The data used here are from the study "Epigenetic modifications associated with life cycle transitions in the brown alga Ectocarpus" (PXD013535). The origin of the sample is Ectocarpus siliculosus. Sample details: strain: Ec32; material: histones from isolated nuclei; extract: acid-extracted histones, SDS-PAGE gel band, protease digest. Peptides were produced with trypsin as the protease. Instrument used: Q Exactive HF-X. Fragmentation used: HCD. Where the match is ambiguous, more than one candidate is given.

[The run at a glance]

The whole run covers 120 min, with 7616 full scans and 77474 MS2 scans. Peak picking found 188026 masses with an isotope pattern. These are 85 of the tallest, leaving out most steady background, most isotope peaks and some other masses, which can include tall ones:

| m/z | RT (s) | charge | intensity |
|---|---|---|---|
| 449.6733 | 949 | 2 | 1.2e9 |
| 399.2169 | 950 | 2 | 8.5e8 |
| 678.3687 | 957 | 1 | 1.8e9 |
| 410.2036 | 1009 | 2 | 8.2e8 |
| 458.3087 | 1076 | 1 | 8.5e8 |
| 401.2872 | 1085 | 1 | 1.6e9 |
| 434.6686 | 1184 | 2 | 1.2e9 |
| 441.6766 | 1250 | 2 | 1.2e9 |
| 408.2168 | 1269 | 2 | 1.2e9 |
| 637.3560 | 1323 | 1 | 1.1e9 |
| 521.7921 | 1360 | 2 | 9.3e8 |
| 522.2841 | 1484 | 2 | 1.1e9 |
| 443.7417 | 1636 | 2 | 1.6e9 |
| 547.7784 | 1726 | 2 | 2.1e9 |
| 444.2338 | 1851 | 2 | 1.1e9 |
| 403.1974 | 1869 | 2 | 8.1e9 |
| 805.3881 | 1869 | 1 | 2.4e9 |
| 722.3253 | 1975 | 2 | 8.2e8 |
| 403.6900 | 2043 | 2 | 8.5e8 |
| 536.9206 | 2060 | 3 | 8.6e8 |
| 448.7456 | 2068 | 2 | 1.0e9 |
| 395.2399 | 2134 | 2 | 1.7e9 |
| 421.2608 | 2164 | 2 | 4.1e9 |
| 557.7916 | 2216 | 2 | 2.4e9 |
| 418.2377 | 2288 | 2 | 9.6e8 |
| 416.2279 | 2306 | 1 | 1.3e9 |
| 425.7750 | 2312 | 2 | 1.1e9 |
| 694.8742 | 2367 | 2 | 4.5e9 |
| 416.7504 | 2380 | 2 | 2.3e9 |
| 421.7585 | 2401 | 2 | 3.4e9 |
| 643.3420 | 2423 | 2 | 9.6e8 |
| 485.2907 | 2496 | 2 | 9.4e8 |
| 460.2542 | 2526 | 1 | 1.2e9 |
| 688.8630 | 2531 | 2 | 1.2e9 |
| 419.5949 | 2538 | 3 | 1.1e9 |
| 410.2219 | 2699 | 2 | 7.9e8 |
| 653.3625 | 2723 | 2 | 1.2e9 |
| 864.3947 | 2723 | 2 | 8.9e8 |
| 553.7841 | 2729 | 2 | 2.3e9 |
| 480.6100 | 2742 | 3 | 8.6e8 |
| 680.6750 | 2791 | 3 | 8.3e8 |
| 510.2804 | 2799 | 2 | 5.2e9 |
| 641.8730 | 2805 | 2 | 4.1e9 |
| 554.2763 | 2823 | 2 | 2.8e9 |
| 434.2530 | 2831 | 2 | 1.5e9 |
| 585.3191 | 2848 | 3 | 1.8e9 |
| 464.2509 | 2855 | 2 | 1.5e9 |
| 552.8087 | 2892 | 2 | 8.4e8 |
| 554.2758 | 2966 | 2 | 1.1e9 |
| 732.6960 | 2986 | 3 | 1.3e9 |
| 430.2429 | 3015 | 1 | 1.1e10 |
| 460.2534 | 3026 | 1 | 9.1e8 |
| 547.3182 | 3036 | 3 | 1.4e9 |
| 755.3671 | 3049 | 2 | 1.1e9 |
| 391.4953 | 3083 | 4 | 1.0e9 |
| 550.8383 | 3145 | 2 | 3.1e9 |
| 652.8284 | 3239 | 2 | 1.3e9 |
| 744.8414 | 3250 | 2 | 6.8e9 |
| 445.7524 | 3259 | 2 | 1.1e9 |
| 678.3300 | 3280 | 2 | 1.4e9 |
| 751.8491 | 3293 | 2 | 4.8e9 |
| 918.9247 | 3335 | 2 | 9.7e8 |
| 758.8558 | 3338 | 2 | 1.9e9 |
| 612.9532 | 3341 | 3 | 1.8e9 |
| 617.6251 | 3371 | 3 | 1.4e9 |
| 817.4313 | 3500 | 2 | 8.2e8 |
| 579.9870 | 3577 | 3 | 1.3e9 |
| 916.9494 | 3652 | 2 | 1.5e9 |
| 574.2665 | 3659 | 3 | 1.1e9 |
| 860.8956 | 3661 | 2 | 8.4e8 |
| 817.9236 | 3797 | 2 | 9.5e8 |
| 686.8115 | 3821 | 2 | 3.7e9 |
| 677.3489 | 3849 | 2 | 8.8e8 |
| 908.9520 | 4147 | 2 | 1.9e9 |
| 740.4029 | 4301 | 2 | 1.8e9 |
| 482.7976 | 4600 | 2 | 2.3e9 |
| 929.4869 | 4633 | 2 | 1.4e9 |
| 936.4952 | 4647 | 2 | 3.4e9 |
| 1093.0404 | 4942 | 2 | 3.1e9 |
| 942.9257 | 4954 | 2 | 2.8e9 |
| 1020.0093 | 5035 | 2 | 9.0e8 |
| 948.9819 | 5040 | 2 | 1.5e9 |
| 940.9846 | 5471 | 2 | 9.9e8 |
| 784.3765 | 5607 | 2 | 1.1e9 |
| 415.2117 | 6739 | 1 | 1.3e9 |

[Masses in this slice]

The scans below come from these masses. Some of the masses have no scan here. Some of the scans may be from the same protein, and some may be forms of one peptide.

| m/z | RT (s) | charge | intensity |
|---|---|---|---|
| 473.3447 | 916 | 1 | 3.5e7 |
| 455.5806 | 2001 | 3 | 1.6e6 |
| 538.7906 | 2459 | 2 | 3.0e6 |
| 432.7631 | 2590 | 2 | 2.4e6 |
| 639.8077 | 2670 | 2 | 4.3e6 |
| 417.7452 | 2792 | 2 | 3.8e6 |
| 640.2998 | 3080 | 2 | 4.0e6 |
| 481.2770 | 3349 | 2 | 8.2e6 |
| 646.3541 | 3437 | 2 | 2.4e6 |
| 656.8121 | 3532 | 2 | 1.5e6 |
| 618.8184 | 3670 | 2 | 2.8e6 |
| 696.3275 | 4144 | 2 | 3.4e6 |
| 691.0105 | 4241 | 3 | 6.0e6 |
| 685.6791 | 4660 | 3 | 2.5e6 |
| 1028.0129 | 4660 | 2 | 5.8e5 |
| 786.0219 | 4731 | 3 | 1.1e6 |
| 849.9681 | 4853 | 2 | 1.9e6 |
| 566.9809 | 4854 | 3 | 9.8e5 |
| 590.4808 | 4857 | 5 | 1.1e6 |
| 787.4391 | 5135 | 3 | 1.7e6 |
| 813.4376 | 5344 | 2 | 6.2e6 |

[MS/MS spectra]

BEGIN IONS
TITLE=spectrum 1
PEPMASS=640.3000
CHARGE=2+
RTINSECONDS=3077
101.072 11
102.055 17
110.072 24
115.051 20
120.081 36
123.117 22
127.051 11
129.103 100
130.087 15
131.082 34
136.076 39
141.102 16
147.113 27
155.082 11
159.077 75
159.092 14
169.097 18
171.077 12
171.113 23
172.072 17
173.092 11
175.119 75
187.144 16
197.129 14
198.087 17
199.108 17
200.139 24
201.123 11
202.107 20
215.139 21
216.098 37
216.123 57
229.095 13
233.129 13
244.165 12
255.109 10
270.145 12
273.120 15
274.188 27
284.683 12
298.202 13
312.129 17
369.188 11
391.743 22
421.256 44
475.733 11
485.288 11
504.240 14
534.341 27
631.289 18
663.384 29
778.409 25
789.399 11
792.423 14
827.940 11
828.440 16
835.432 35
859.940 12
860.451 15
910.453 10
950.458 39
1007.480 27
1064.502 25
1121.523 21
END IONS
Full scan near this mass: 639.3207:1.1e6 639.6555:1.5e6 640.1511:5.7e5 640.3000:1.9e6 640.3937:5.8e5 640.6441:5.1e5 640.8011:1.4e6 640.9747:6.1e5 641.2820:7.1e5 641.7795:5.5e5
Fragment ions:
m/z 175.119: y1 +R
m/z 274.188: y2 +V
m/z 421.256: y3 +F
m/z 534.341: y4 +L
m/z 663.384: y5 +E
m/z 778.409: y6 +D
m/z 835.432: y7 +G
m/z 950.458: y8 +N[Deamidated]
m/z 475.733: y8²⁺
m/z 1007.480: y9 +G
m/z 504.240: y9²⁺
m/z 1064.502: y10 +G
m/z 1121.523: y11 +G
m/z 159.077: b2 +TG
m/z 216.098: b3 +G
m/z 273.120: b4 +G
m/z 198.087: b3-H2O
m/z 255.109: b4-H2O
m/z 312.129: b5-H2O
m/z 131.082: a2
m/z 631.289: precursor-H2O²⁺
m/z 115.051: int(GG)
m/z 172.072: int(GGG)
m/z 229.095: int(GGGG)
m/z 102.055: immonium E
m/z 120.081: immonium F
Ranked matches: {"TGGGGN[Deamidated]GDELFVR": 0.99}
From: Uncharacterized protein (Esi_0060_0012, D8LQP8)

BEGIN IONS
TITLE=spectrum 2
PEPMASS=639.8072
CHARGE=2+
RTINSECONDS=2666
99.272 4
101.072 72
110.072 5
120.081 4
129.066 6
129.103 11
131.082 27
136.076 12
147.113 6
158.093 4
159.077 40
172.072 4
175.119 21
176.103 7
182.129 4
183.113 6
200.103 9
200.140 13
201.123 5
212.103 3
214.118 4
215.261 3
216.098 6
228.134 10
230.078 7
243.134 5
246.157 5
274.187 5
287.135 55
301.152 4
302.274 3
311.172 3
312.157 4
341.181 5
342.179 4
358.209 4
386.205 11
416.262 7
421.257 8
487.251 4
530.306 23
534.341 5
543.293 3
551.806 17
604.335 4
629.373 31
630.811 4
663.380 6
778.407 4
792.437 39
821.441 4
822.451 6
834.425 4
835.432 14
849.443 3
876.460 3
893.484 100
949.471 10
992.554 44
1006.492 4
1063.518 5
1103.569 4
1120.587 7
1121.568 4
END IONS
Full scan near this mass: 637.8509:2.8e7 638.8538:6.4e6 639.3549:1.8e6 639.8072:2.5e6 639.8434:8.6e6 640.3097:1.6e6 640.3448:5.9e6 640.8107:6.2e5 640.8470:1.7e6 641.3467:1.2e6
Relative to scan 1, the neutral mass is about 0.99 Da lighter. Recurring here: scan 1's b3, y1, y2, y3, y4, y5, y6 and y7. Shifted by that mass: scan 1's y8 to 949.471, y9 to 1006.492, y10 to 1063.518.
Fragment ions:
m/z 175.119: y1 +R
m/z 274.187: y2 +V
m/z 421.257: y3 +F
m/z 534.341: y4 +L
m/z 663.380: y5 +E
m/z 778.407: y6 +D
m/z 835.432: y7 +G
m/z 949.471: y8 +N
m/z 1006.492: y9 +G
m/z 1063.518: y10 +G
m/z 159.077: b2 +TG
m/z 216.098: b3 +G
m/z 158.093: y1-NH3
m/z 131.082: a2
m/z 172.072: int(GGG)
m/z 120.081: immonium F
Ranked matches: {"TGGGGNGDELFVR": 0.99}
From: Uncharacterized protein (Esi_0060_0012, D8LQP8)
Likely also present: SAQVTYVNGLAR, charge 2, m/z 639.84; its peaks: y2 246.157, b3 287.135, b4 386.205, y4 416.262, b5 487.251, y5 530.306, y6 629.373, y7 792.437, y8 893.484, y9 992.554

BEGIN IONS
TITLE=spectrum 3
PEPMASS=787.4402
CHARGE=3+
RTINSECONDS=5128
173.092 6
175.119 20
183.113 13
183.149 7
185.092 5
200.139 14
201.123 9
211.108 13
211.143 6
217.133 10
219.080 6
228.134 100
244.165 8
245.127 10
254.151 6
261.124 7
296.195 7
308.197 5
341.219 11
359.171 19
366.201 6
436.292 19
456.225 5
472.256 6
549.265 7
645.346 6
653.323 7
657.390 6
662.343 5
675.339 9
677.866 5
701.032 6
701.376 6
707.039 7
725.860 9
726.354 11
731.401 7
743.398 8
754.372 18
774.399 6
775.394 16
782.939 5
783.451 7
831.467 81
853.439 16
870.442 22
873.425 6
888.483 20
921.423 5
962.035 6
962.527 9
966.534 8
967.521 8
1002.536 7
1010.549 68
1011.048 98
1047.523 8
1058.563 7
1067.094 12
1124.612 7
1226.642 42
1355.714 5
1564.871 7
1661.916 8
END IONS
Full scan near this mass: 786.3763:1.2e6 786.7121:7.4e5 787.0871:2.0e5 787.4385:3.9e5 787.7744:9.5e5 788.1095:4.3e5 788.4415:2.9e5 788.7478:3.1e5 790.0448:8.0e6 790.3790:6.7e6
Fragment ions:
m/z 175.119: y1 +R
m/z 653.323: y5
m/z 754.372: y6 +T
m/z 853.439: y7 +V
m/z 966.534: y8 +I
m/z 1226.642: y10 +PY
m/z 677.866: y11²⁺ +K
m/z 1564.871: y13 +PI
m/z 782.939: y13²⁺
m/z 1661.916: y14 +P
m/z 831.467: y14²⁺
m/z 888.483: y15²⁺ +N
m/z 1010.549: y17²⁺ +PF
m/z 1067.094: y18²⁺ +L
m/z 228.134: b2 +IN
m/z 341.219: b3 +L
m/z 1058.563: y18-NH3²⁺
m/z 211.108: b2-NH3
m/z 200.139: a2
m/z 183.113: int(VT-H2O)
m/z 183.149: int(LP-CO)
m/z 201.123: int(VT)
m/z 211.143: int(LP)
m/z 217.133: int(PF-CO)
m/z 245.127: int(PF)
m/z 261.124: int(PY)
m/z 308.197: int(PPI)
m/z 359.171: int(PFN)
m/z 436.292: int(PPIK)
m/z 456.225: int(PFNP)
m/z 472.256: int(NLPF)
m/z 1011.048: y17²⁺ isotope
Ranked matches: {"INLPFNPPIKPYIVTTTFER": 0.99}
From: SnoaL-like domain-containing protein (Esi_0159_0010, D7FLC2)

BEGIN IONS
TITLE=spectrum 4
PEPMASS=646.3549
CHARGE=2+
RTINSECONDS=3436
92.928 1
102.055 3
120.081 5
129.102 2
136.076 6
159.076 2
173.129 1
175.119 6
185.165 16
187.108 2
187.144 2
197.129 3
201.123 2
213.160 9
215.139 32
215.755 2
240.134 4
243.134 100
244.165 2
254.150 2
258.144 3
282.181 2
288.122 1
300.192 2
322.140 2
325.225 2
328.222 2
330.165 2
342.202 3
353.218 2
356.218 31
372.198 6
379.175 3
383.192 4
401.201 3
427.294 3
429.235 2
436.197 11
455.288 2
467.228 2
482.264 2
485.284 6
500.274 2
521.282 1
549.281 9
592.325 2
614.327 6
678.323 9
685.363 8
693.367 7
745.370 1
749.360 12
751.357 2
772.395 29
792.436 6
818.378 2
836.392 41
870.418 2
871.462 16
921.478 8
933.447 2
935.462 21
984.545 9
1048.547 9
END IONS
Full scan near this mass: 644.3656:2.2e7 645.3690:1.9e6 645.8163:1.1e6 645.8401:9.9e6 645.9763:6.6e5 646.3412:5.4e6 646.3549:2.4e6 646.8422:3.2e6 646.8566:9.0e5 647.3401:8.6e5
Fragment ions:
m/z 175.119: y1 +R
m/z 521.282: y4 +FQA
m/z 592.325: y5 +A
m/z 693.367: y6 +T
m/z 792.436: y7 +V
m/z 921.478: y8 +E
m/z 258.144: b3 +VGT
m/z 500.274: b5 +IE
m/z 240.134: b3-H2O
m/z 353.218: b4-H2O
m/z 482.264: b5-H2O
m/z 129.102: a2
m/z 102.055: immonium E
m/z 120.081: immonium F
Ranked matches: {"VGTIEVTAFQAR": 0.90}
From: MPN domain-containing protein (Esi_0003_0036, D7FVU5)
Likely also present: LEIVSAELGGM[Oxidation]R, charge 2, m/z 645.84; its peaks: b2 243.134, b3 356.218, y3 379.175, y4 436.197, b4 455.288, y5 549.281, y6 678.323, y7 749.360, y8 836.392, y9 935.462, y10 1048.547

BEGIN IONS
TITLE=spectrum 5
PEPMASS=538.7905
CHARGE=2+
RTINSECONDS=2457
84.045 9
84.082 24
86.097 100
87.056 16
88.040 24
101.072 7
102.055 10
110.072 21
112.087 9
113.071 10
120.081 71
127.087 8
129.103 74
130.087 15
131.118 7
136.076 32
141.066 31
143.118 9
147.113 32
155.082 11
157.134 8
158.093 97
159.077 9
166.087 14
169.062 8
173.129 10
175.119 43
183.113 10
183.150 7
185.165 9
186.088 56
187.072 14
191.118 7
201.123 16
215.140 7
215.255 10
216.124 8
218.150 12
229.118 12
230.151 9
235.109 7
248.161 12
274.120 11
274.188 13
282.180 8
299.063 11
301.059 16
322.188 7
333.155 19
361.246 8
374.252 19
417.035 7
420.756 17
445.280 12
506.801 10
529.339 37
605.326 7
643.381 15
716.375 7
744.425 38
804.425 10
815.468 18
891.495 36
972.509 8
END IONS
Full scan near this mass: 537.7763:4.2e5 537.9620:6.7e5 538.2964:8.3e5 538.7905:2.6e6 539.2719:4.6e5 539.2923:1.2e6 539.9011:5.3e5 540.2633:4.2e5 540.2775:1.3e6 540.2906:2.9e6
Fragment ions:
m/z 147.113: y1 +K
m/z 248.161: y2 +T
m/z 361.246: y3 +L
m/z 529.339: y5 +PA
m/z 643.381: y6 +N
m/z 322.188: y6²⁺
m/z 744.425: y7 +T
m/z 891.495: y8 +F
m/z 186.088: b2 +NA
m/z 333.155: b3 +F
m/z 129.103: y1-H2O
m/z 130.087: y1-NH3
m/z 230.151: y2-H2O
m/z 169.062: b2-NH3
m/z 87.056: a1
m/z 158.093: a2
m/z 215.140: int(LT)
m/z 282.180: int(PAL)
m/z 84.082: immonium K-NH3
m/z 86.097: immonium L/I
m/z 120.081: immonium F
Ranked matches: {"NAFTNPALTK": 0.99}
From: Carbonyl reductase (Esi_0489_0017, D7G2V0)

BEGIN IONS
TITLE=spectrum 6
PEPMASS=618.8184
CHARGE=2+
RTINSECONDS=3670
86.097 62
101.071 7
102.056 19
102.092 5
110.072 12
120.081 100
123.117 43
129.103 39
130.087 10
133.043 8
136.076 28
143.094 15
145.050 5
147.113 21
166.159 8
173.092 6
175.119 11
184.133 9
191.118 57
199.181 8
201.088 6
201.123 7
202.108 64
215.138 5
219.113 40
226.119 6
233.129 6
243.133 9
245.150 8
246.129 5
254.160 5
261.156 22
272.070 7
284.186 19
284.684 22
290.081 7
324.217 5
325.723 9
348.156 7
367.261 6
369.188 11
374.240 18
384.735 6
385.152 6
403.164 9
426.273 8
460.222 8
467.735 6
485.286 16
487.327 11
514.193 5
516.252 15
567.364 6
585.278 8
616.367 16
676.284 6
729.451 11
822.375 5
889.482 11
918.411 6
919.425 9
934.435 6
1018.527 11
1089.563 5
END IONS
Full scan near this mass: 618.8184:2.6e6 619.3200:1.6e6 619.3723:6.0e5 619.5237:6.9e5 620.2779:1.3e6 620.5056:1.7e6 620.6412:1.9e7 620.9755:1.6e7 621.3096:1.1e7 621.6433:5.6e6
Fragment ions:
m/z 147.113: y1 +K
m/z 261.156: y2 +N
m/z 374.240: y3 +L
m/z 487.327: y4 +I
m/z 616.367: y5 +E
m/z 729.451: y6 +I
m/z 889.482: y7 +C[Carbamidomethyl]
m/z 1018.527: y8 +E
m/z 1089.563: y9 +A
m/z 219.113: b2 +FA
m/z 348.156: b3 +E
m/z 129.103: y1-H2O
m/z 130.087: y1-NH3
m/z 191.118: a2
m/z 173.092: int(AE-CO)
m/z 201.088: int(AE)
m/z 215.138: int(IE-CO)
m/z 243.133: int(IE)
m/z 272.070: int(EC[Carbamidomethyl]-H2O)
m/z 290.081: int(EC[Carbamidomethyl])
m/z 385.152: int(EC[Carbamidomethyl]I-H2O)
m/z 403.164: int(EC[Carbamidomethyl]I)
m/z 516.252: int(C[Carbamidomethyl]IEI)
m/z 86.097: immonium L/I
m/z 102.056: immonium E
m/z 120.081: immonium F
m/z 133.043: immonium C(cam)
Ranked matches: {"FAEC[Carbamidomethyl]IEILNK": 0.99}
From: Uncharacterized protein (Esi_0060_0012, D8LQP8)

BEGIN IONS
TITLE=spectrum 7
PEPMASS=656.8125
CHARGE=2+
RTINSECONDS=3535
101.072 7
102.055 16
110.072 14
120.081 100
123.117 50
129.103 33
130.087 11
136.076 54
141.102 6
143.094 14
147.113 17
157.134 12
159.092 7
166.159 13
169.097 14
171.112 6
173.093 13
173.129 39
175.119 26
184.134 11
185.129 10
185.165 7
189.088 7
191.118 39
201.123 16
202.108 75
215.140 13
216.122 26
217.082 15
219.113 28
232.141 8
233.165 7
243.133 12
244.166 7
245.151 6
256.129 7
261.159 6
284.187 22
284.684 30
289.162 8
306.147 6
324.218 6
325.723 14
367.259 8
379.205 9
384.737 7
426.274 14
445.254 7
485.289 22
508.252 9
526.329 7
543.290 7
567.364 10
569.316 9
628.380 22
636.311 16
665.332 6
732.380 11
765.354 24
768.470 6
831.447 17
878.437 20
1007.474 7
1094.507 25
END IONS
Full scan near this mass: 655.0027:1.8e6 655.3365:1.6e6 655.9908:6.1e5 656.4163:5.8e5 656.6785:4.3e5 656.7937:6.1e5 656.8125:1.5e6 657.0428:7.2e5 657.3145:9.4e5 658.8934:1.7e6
Fragment ions:
m/z 175.119: y1 +R
m/z 232.141: y2 +G
m/z 379.205: y3 +F
m/z 508.252: y4 +E
m/z 636.311: y5 +Q
m/z 765.354: y6 +E
m/z 878.437: y7 +L
m/z 1007.474: y8 +E
m/z 1094.507: y9 +S
m/z 219.113: b2 +FA
m/z 306.147: b3 +S
m/z 191.118: a2
m/z 101.072: immonium Q
m/z 102.055: immonium E
m/z 120.081: immonium F
Ranked matches: {"FASELEQEFGR": 0.99}
From: Carbonyl reductase (Esi_0489_0017, D7G2V0)

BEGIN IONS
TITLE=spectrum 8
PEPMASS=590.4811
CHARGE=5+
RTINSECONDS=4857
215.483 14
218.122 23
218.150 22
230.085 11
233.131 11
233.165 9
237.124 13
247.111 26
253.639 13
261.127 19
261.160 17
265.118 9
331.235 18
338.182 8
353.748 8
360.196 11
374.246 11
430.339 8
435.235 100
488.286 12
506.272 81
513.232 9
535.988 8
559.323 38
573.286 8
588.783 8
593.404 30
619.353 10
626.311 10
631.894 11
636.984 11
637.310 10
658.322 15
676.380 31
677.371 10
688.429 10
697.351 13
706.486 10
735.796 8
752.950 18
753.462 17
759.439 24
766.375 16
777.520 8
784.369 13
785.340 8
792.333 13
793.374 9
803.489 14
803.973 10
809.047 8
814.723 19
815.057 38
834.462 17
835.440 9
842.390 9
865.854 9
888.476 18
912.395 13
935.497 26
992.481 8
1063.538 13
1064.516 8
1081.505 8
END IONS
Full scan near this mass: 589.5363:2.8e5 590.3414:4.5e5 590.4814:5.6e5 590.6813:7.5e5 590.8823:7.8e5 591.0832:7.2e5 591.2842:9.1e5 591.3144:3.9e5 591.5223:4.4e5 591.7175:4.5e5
Fragment ions: nothing assigned
Ranked matches: unassigned

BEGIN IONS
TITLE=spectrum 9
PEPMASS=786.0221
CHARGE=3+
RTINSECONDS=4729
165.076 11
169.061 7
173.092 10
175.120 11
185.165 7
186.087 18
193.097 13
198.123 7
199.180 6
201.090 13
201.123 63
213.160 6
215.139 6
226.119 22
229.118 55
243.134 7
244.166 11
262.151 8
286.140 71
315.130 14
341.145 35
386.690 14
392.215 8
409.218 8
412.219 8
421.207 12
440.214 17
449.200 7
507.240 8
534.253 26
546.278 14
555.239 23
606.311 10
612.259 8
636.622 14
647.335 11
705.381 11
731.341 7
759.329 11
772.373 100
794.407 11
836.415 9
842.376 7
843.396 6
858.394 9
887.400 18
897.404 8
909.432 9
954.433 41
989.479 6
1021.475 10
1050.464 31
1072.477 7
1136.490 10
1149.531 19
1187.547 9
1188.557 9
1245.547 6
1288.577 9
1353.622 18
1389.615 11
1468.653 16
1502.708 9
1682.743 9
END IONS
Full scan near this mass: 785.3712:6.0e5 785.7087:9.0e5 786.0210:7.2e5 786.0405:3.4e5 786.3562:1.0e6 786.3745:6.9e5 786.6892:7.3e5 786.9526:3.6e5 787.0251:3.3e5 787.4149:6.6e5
Fragment ions:
m/z 175.120: y1 +R
m/z 262.151: y2 +S
m/z 409.218: y3 +F
m/z 546.278: y4 +H
m/z 772.373: y6 +PE
m/z 386.690: y6²⁺
m/z 887.400: y7 +D
m/z 1050.464: y8 +Y
m/z 1149.531: y9 +V
m/z 1353.622: y11 +GF
m/z 1468.653: y12 +D
m/z 1682.743: y14 +DV
m/z 954.433: y16²⁺ +PQ
m/z 229.118: b2 +DL
m/z 286.140: b3 +G
m/z 449.200: b4 +Y
m/z 1288.577: b12-H2O
m/z 201.123: a2
m/z 421.207: a4
m/z 198.123: int(PQ-CO)
m/z 226.119: int(PQ)
m/z 341.145: int(PQD)
m/z 440.214: int(PQDV)
m/z 555.239: int(PQDVD)
m/z 612.259: int(PQDVDG)
Ranked matches: {"DLGYPQDVDGFVYDPEHFSR": 0.99}
From: 5'-nucleotidase (Esi_0169_0029, D7FMF3)
Likely also present: EALM[Oxidation]TTVHAM[Oxidation]TATQMVVDGTSK, charge 3, m/z 785.37; its peaks: y4 392.215, y5 507.240, y6 606.311, y7 705.381, y8 836.415

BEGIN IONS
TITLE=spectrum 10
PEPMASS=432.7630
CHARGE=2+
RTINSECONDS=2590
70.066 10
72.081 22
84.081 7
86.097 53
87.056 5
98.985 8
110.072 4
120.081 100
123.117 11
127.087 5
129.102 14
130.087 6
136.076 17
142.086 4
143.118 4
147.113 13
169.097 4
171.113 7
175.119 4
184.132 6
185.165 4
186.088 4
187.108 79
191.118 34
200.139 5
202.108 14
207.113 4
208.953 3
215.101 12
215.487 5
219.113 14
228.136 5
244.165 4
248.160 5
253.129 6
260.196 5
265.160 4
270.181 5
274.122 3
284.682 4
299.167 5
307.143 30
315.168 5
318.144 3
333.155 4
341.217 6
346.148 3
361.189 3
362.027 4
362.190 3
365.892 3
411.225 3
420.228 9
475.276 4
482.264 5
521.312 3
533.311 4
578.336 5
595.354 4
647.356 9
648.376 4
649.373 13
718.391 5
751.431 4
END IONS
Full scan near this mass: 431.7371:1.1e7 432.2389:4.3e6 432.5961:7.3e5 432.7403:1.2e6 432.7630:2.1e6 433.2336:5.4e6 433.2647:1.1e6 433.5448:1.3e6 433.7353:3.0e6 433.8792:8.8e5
Fragment ions:
m/z 147.113: y1 +K
m/z 248.160: y2 +T
m/z 411.225: y3 +Y
m/z 482.264: y4 +A
m/z 595.354: y5 +I
m/z 751.431: y7 +GV
m/z 171.113: b2 +LG
m/z 270.181: b3 +V
m/z 129.102: y1-H2O
m/z 130.087: y1-NH3
m/z 143.118: a2
m/z 341.217: int(GVIA)
m/z 72.081: immonium V
m/z 84.081: immonium K-NH3
m/z 86.097: immonium L/I
m/z 136.076: immonium Y
Ranked matches: {"LGVIAYTK": 0.99}
From: Carbonyl reductase (Esi_0489_0017, D7G2V0)
Likely also present: FANLIC[Carbamidomethyl]K, charge 2, m/z 433.23; its peaks: b2 219.113, y2 307.143, b3 333.155, y3 420.228, y4 533.311, y5 647.356, y6 718.391

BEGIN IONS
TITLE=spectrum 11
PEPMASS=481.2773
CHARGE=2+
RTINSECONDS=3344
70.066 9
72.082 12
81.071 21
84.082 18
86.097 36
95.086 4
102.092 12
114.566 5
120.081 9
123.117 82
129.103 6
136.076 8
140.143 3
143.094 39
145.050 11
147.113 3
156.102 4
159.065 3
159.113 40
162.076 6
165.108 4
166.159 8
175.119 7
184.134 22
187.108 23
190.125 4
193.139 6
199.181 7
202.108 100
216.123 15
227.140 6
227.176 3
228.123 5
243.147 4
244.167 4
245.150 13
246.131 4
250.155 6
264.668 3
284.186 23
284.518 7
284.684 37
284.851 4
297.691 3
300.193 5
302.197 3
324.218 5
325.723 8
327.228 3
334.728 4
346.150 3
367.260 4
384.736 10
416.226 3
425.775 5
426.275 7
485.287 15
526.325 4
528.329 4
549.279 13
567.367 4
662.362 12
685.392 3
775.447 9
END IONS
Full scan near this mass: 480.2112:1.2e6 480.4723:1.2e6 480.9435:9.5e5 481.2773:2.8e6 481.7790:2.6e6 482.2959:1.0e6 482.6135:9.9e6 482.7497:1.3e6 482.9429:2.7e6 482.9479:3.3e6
Fragment ions:
m/z 175.119: y1 +R
m/z 549.279: y4 +TSW
m/z 662.362: y5 +L
m/z 775.447: y6 +I
m/z 187.108: b2 +SV
m/z 300.193: b3 +I
m/z 159.113: a2
m/z 72.082: immonium V
m/z 86.097: immonium L/I
Ranked matches: {"SVILTSWR": 0.95}
From: Uncharacterized protein (Esi_0060_0012, D8LQP8)

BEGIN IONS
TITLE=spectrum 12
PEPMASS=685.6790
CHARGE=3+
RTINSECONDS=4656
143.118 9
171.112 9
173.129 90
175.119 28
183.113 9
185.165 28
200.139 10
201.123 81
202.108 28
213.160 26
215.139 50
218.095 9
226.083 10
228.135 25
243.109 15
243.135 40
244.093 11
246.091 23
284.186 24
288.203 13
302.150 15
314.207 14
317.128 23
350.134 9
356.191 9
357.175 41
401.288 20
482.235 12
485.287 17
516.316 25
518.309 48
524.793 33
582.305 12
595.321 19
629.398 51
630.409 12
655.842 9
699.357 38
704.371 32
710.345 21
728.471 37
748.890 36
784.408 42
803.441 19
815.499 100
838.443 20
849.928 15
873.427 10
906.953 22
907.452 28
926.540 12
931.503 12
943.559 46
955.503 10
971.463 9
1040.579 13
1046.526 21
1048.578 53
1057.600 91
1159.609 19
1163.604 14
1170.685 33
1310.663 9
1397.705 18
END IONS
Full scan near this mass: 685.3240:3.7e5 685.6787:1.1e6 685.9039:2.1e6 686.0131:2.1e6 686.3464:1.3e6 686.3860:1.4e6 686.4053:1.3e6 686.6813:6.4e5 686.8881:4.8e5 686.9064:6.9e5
Fragment ions:
m/z 175.119: y1 +R
m/z 482.235: y4 +YSG
m/z 595.321: y5 +I
m/z 710.345: y6 +D
m/z 838.443: y7 +K
m/z 1048.578: y9 +PI
m/z 524.793: y9²⁺
m/z 1163.604: y10 +D
m/z 582.305: y10²⁺
m/z 1310.663: y11 +F
m/z 655.842: y11²⁺
m/z 1397.705: y12 +S
m/z 699.357: y12²⁺
m/z 748.890: y13²⁺ +V
m/z 784.408: y14²⁺ +A
m/z 849.928: y15²⁺ +M
m/z 906.953: y16²⁺ +N
m/z 971.463: y17²⁺ +E
m/z 243.135: b2 +LE
m/z 357.175: b3 +N
m/z 215.139: a2
m/z 317.128: int(NMA)
m/z 350.134: int(SFD)
m/z 907.452: y16²⁺ isotope
Ranked matches: {"LENMAVSFDPIKDIYSGR": 0.99}
From: Uncharacterized protein (Esi_0060_0012, D8LQP8)
Likely also present: LVLDQVADPFVR, charge 2, m/z 686.39; its peaks: b2 213.160, y4 518.309, y6 704.371, y7 803.441, y8 931.503, y9 1046.526, y10 1159.609

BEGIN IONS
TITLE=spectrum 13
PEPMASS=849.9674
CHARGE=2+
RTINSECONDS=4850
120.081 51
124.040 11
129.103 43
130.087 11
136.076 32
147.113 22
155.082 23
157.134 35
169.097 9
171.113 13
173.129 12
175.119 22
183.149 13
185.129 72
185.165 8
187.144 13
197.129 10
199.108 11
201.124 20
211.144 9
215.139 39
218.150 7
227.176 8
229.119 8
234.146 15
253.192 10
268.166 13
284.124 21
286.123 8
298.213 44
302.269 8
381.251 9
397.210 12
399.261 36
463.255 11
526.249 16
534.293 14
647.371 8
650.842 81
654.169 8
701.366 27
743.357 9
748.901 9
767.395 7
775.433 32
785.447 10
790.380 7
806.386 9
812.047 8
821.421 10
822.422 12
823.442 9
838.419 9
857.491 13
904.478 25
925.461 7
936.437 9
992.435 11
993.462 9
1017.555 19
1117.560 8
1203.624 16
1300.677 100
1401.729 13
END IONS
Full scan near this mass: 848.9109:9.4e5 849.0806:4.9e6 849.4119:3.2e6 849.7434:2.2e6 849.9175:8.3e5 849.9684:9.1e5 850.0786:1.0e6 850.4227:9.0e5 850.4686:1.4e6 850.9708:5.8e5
Fragment ions:
m/z 147.113: y1 +K
m/z 218.150: y2 +A
m/z 463.255: y5 +SAS
m/z 534.293: y6 +A
m/z 647.371: y7 +L
m/z 775.433: y9 +GA
m/z 904.478: y10 +E
m/z 1017.555: y11 +L
m/z 1203.624: y13 +GE
m/z 1300.677: y14 +P
m/z 650.842: y14²⁺
m/z 1401.729: y15 +T
m/z 701.366: y15²⁺
m/z 185.129: b2 +AL
m/z 298.213: b3 +L
m/z 399.261: b4 +T
m/z 129.103: y1-H2O
m/z 130.087: y1-NH3
m/z 201.124: y2-NH3
m/z 748.901: y16-H2O²⁺
m/z 381.251: b4-H2O
m/z 157.134: a2
m/z 155.082: int(PG)
m/z 171.113: int(TP-CO)
m/z 187.144: int(LT-CO)
m/z 197.129: int(LT-H2O)
m/z 199.108: int(TP)
m/z 215.139: int(LT)
m/z 227.176: int(LL)
m/z 284.124: int(PGE)
m/z 397.210: int(PGEL)
m/z 526.249: int(PGELE)
Ranked matches: {"ALLTPGELEGALASASAK": 0.99}
From: MPN domain-containing protein (Esi_0003_0036, D7FVU5)

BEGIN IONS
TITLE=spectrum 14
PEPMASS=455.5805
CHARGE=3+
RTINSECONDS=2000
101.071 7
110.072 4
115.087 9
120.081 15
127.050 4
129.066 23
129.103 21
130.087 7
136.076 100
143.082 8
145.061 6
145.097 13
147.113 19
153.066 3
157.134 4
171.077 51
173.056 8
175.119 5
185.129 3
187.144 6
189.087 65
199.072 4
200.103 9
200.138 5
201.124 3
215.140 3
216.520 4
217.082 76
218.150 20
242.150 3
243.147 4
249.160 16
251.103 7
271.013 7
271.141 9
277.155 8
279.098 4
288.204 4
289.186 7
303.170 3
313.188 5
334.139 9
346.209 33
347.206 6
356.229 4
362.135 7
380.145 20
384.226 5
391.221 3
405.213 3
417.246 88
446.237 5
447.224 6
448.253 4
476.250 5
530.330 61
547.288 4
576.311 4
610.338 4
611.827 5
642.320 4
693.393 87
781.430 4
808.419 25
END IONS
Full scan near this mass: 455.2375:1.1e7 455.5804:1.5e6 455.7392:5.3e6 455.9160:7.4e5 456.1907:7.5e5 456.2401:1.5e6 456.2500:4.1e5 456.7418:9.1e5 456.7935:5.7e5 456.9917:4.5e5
Fragment ions:
m/z 175.119: y1 +R
m/z 288.204: y2 +L
m/z 417.246: y3 +E
m/z 781.430: y6 +HQV
m/z 391.221: y6²⁺
m/z 576.311: y9²⁺ +LEQ
m/z 611.827: y10²⁺ +A
m/z 143.082: b2 +AA
m/z 446.237: y7-H2O²⁺
m/z 115.087: a2
m/z 101.071: immonium Q
m/z 110.072: immonium H
Ranked matches: {"AAALEQHQVELR": 0.90}
From: MPN domain-containing protein (Esi_0003_0036, D7FVU5)
Likely also present: TDYLAGAAK, charge 2, m/z 455.24; its peaks: y1 147.113, b2 217.082, y2 218.150, y3 289.186, y4 346.209, b3 380.145, y6 530.330, y7 693.393, y8 808.419

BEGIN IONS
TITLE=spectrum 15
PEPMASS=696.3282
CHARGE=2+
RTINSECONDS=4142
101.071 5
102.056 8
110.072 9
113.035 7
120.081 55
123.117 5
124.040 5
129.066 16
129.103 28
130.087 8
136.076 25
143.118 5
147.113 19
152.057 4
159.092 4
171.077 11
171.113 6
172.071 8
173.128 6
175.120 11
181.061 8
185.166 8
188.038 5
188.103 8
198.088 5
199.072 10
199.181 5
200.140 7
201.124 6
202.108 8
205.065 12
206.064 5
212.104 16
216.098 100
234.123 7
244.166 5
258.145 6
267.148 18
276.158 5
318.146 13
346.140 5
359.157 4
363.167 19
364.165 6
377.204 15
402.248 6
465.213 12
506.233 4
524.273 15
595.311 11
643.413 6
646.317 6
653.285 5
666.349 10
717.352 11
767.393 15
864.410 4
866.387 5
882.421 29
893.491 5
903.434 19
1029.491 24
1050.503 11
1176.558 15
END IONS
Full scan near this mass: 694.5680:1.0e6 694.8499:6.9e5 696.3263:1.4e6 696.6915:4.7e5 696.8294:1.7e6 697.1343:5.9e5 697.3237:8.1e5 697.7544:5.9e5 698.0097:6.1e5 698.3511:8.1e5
Fragment ions:
m/z 147.113: y1 +K
m/z 276.158: y2 +E
m/z 377.204: y3 +T
m/z 524.273: y4 +F
m/z 595.311: y5 +A
m/z 666.349: y6 +A
m/z 767.393: y7 +T
m/z 882.421: y8 +D
m/z 1029.491: y9 +F
m/z 1176.558: y10 +F
m/z 216.098: b2 +TN
m/z 363.167: b3 +F
m/z 129.103: y1-H2O
m/z 130.087: y1-NH3
m/z 258.145: y2-H2O
m/z 864.410: y8-H2O
m/z 198.088: b2-H2O
m/z 199.072: b2-NH3
m/z 346.140: b3-NH3
m/z 188.103: a2
m/z 359.157: int(DTAA)
m/z 102.056: immonium E
m/z 120.081: immonium F
Ranked matches: {"TNFFDTAAFTEK": 0.99}
From: Carbonyl reductase (Esi_0489_0017, D7G2V0)

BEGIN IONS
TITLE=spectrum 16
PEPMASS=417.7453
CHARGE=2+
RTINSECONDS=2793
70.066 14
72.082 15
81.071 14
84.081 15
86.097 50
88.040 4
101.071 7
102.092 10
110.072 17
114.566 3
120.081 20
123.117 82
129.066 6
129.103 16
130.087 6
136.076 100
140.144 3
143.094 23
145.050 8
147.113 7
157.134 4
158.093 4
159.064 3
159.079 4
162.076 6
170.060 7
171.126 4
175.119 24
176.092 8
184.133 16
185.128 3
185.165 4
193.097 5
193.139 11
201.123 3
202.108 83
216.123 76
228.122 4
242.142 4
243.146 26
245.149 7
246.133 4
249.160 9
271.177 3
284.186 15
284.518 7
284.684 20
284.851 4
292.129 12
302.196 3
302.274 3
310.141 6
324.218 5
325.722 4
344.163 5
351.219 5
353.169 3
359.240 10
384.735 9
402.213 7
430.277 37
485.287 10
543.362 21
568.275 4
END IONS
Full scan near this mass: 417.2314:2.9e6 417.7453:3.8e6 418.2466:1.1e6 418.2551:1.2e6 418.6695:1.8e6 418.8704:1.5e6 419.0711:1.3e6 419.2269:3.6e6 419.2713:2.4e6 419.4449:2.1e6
Fragment ions:
m/z 175.119: y1 +R
m/z 359.240: y3 +AL
m/z 430.277: y4 +A
m/z 543.362: y5 +L
m/z 129.066: b2 +AG
m/z 292.129: b3 +Y
m/z 158.093: y1-NH3
m/z 271.177: y2-NH3
m/z 101.071: a2
m/z 86.097: immonium L/I
m/z 136.076: immonium Y
Ranked matches: {"AGYLAALR": 0.99}
From: MPN domain-containing protein (Esi_0003_0036, D7FVU5)

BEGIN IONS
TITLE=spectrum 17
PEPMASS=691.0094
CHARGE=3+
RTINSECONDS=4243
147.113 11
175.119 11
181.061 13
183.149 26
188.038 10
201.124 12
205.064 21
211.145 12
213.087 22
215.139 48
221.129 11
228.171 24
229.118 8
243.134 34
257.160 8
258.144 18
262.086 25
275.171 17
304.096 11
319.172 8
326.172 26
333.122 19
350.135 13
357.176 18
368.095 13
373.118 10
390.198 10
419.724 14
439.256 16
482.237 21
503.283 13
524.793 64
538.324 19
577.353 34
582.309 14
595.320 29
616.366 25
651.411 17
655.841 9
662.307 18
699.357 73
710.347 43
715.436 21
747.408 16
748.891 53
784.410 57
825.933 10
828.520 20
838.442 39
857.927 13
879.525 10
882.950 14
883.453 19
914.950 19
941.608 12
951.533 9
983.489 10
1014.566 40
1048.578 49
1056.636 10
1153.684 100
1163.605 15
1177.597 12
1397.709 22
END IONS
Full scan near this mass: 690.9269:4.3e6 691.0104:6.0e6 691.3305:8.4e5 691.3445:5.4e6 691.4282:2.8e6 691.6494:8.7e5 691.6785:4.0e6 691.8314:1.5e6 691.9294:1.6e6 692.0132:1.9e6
Against scan 12, this peptide measures about 15.99 Da heavier. The peaks in common include that scan's y9²⁺, y10, y10²⁺, y11²⁺, y12, y12²⁺, y13²⁺ and y14²⁺. Moved by the same mass, divided by the ion's charge: scan 12's y15²⁺ to 857.927, y16²⁺ to 914.950.
Fragment ions:
m/z 175.119: y1 +R
m/z 319.172: y3 +SG
m/z 482.237: y4 +Y
m/z 595.320: y5 +I
m/z 710.347: y6 +D
m/z 838.442: y7 +K
m/z 419.724: y7²⁺
m/z 951.533: y8 +I
m/z 1048.578: y9 +P
m/z 524.793: y9²⁺
m/z 1163.605: y10 +D
m/z 582.309: y10²⁺
m/z 655.841: y11²⁺ +F
m/z 1397.709: y12 +S
m/z 699.357: y12²⁺
m/z 748.891: y13²⁺ +V
m/z 784.410: y14²⁺ +A
m/z 857.927: y15²⁺ +M[Oxidation]
m/z 914.950: y16²⁺ +N
m/z 243.134: b2 +LE
m/z 357.176: b3 +N
m/z 825.933: y15-CH4SO²⁺
m/z 882.950: y16-CH4SO²⁺
m/z 215.139: a2
m/z 183.149: int(PI-CO)
m/z 201.124: int(DI-CO)
m/z 211.145: int(PI)
m/z 213.087: int(DP)
m/z 229.118: int(DI)
m/z 258.144: int(AVS)
m/z 262.086: int(NM[Oxidation])
m/z 326.172: int(DPI)
m/z 333.122: int(NM[Oxidation]A)
m/z 350.135: int(SFD)
m/z 883.453: y16-CH4SO²⁺ isotope
Ranked matches: {"LENM[Oxidation]AVSFDPIKDIYSGR": 0.99}
From: Uncharacterized protein (Esi_0060_0012, D8LQP8)
Likely also present: KVPDILVIIDQK, charge 2, m/z 690.93; its peaks: y1 147.113, b2 228.171, y2 275.171, y3 390.198, y4 503.283, y5 616.366, y6 715.436, y7 828.520, y8 941.608, y9 1056.636, y10 1153.684

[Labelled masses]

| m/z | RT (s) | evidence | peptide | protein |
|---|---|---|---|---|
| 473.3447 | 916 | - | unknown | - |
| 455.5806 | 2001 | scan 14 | AAALEQHQVELR | MPN domain-containing protein (D7FVU5) |
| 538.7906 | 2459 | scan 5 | NAFTNPALTK | Carbonyl reductase (D7G2V0) |
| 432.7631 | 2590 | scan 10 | LGVIAYTK | Carbonyl reductase (D7G2V0) |
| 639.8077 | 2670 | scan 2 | TGGGGNGDELFVR | Uncharacterized protein (D8LQP8) |
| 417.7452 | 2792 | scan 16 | AGYLAALR | MPN domain-containing protein (D7FVU5) |
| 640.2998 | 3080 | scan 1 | TGGGGN[Deamidated]GDELFVR | Uncharacterized protein (D8LQP8) |
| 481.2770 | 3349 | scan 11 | SVILTSWR | Uncharacterized protein (D8LQP8) |
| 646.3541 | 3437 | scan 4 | VGTIEVTAFQAR | MPN domain-containing protein (D7FVU5) |
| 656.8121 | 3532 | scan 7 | FASELEQEFGR | Carbonyl reductase (D7G2V0) |
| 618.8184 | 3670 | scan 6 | FAEC[Carbamidomethyl]IEILNK | Uncharacterized protein (D8LQP8) |
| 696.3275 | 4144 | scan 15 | TNFFDTAAFTEK | Carbonyl reductase (D7G2V0) |
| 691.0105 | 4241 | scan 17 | LENM[Oxidation]AVSFDPIKDIYSGR | Uncharacterized protein (D8LQP8) |
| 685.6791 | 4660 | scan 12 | LENMAVSFDPIKDIYSGR | Uncharacterized protein (D8LQP8) |
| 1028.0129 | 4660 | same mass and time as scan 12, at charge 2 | LENMAVSFDPIKDIYSGR | Uncharacterized protein (D8LQP8) |
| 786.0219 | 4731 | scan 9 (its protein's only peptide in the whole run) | DLGYPQDVDGFVYDPEHFSR | 5'-nucleotidase (D7FMF3) (rests on one peptide) |
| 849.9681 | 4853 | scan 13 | ALLTPGELEGALASASAK | MPN domain-containing protein (D7FVU5) |
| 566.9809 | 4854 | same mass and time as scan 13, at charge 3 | ALLTPGELEGALASASAK | MPN domain-containing protein (D7FVU5) |
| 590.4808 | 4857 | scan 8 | unknown | - |
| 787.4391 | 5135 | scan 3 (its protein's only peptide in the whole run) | INLPFNPPIKPYIVTTTFER | SnoaL-like domain-containing protein (D7FLC2) (rests on one peptide) |
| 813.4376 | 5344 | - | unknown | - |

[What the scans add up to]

- Scans 1, 2, 6, 11, 12 and 17: 4 peptides of Uncharacterized protein (Esi_0060_0012, D8LQP8). These scans cover residues 107-119, 127-134, 145-154 and 235-252 of its 260 residues.
- Scans 4, 13, 14 and 16: 4 peptides of MPN domain-containing protein (Esi_0003_0036, D7FVU5). These scans cover residues 115-126, 200-207 and 278-307 of its 478 residues.
- Scans 5, 7, 10 and 15: 4 peptides of Carbonyl reductase (Esi_0489_0017, D7G2V0). These scans cover residues 100-110, 140-151, 184-193 and 227-234 of its 304 residues.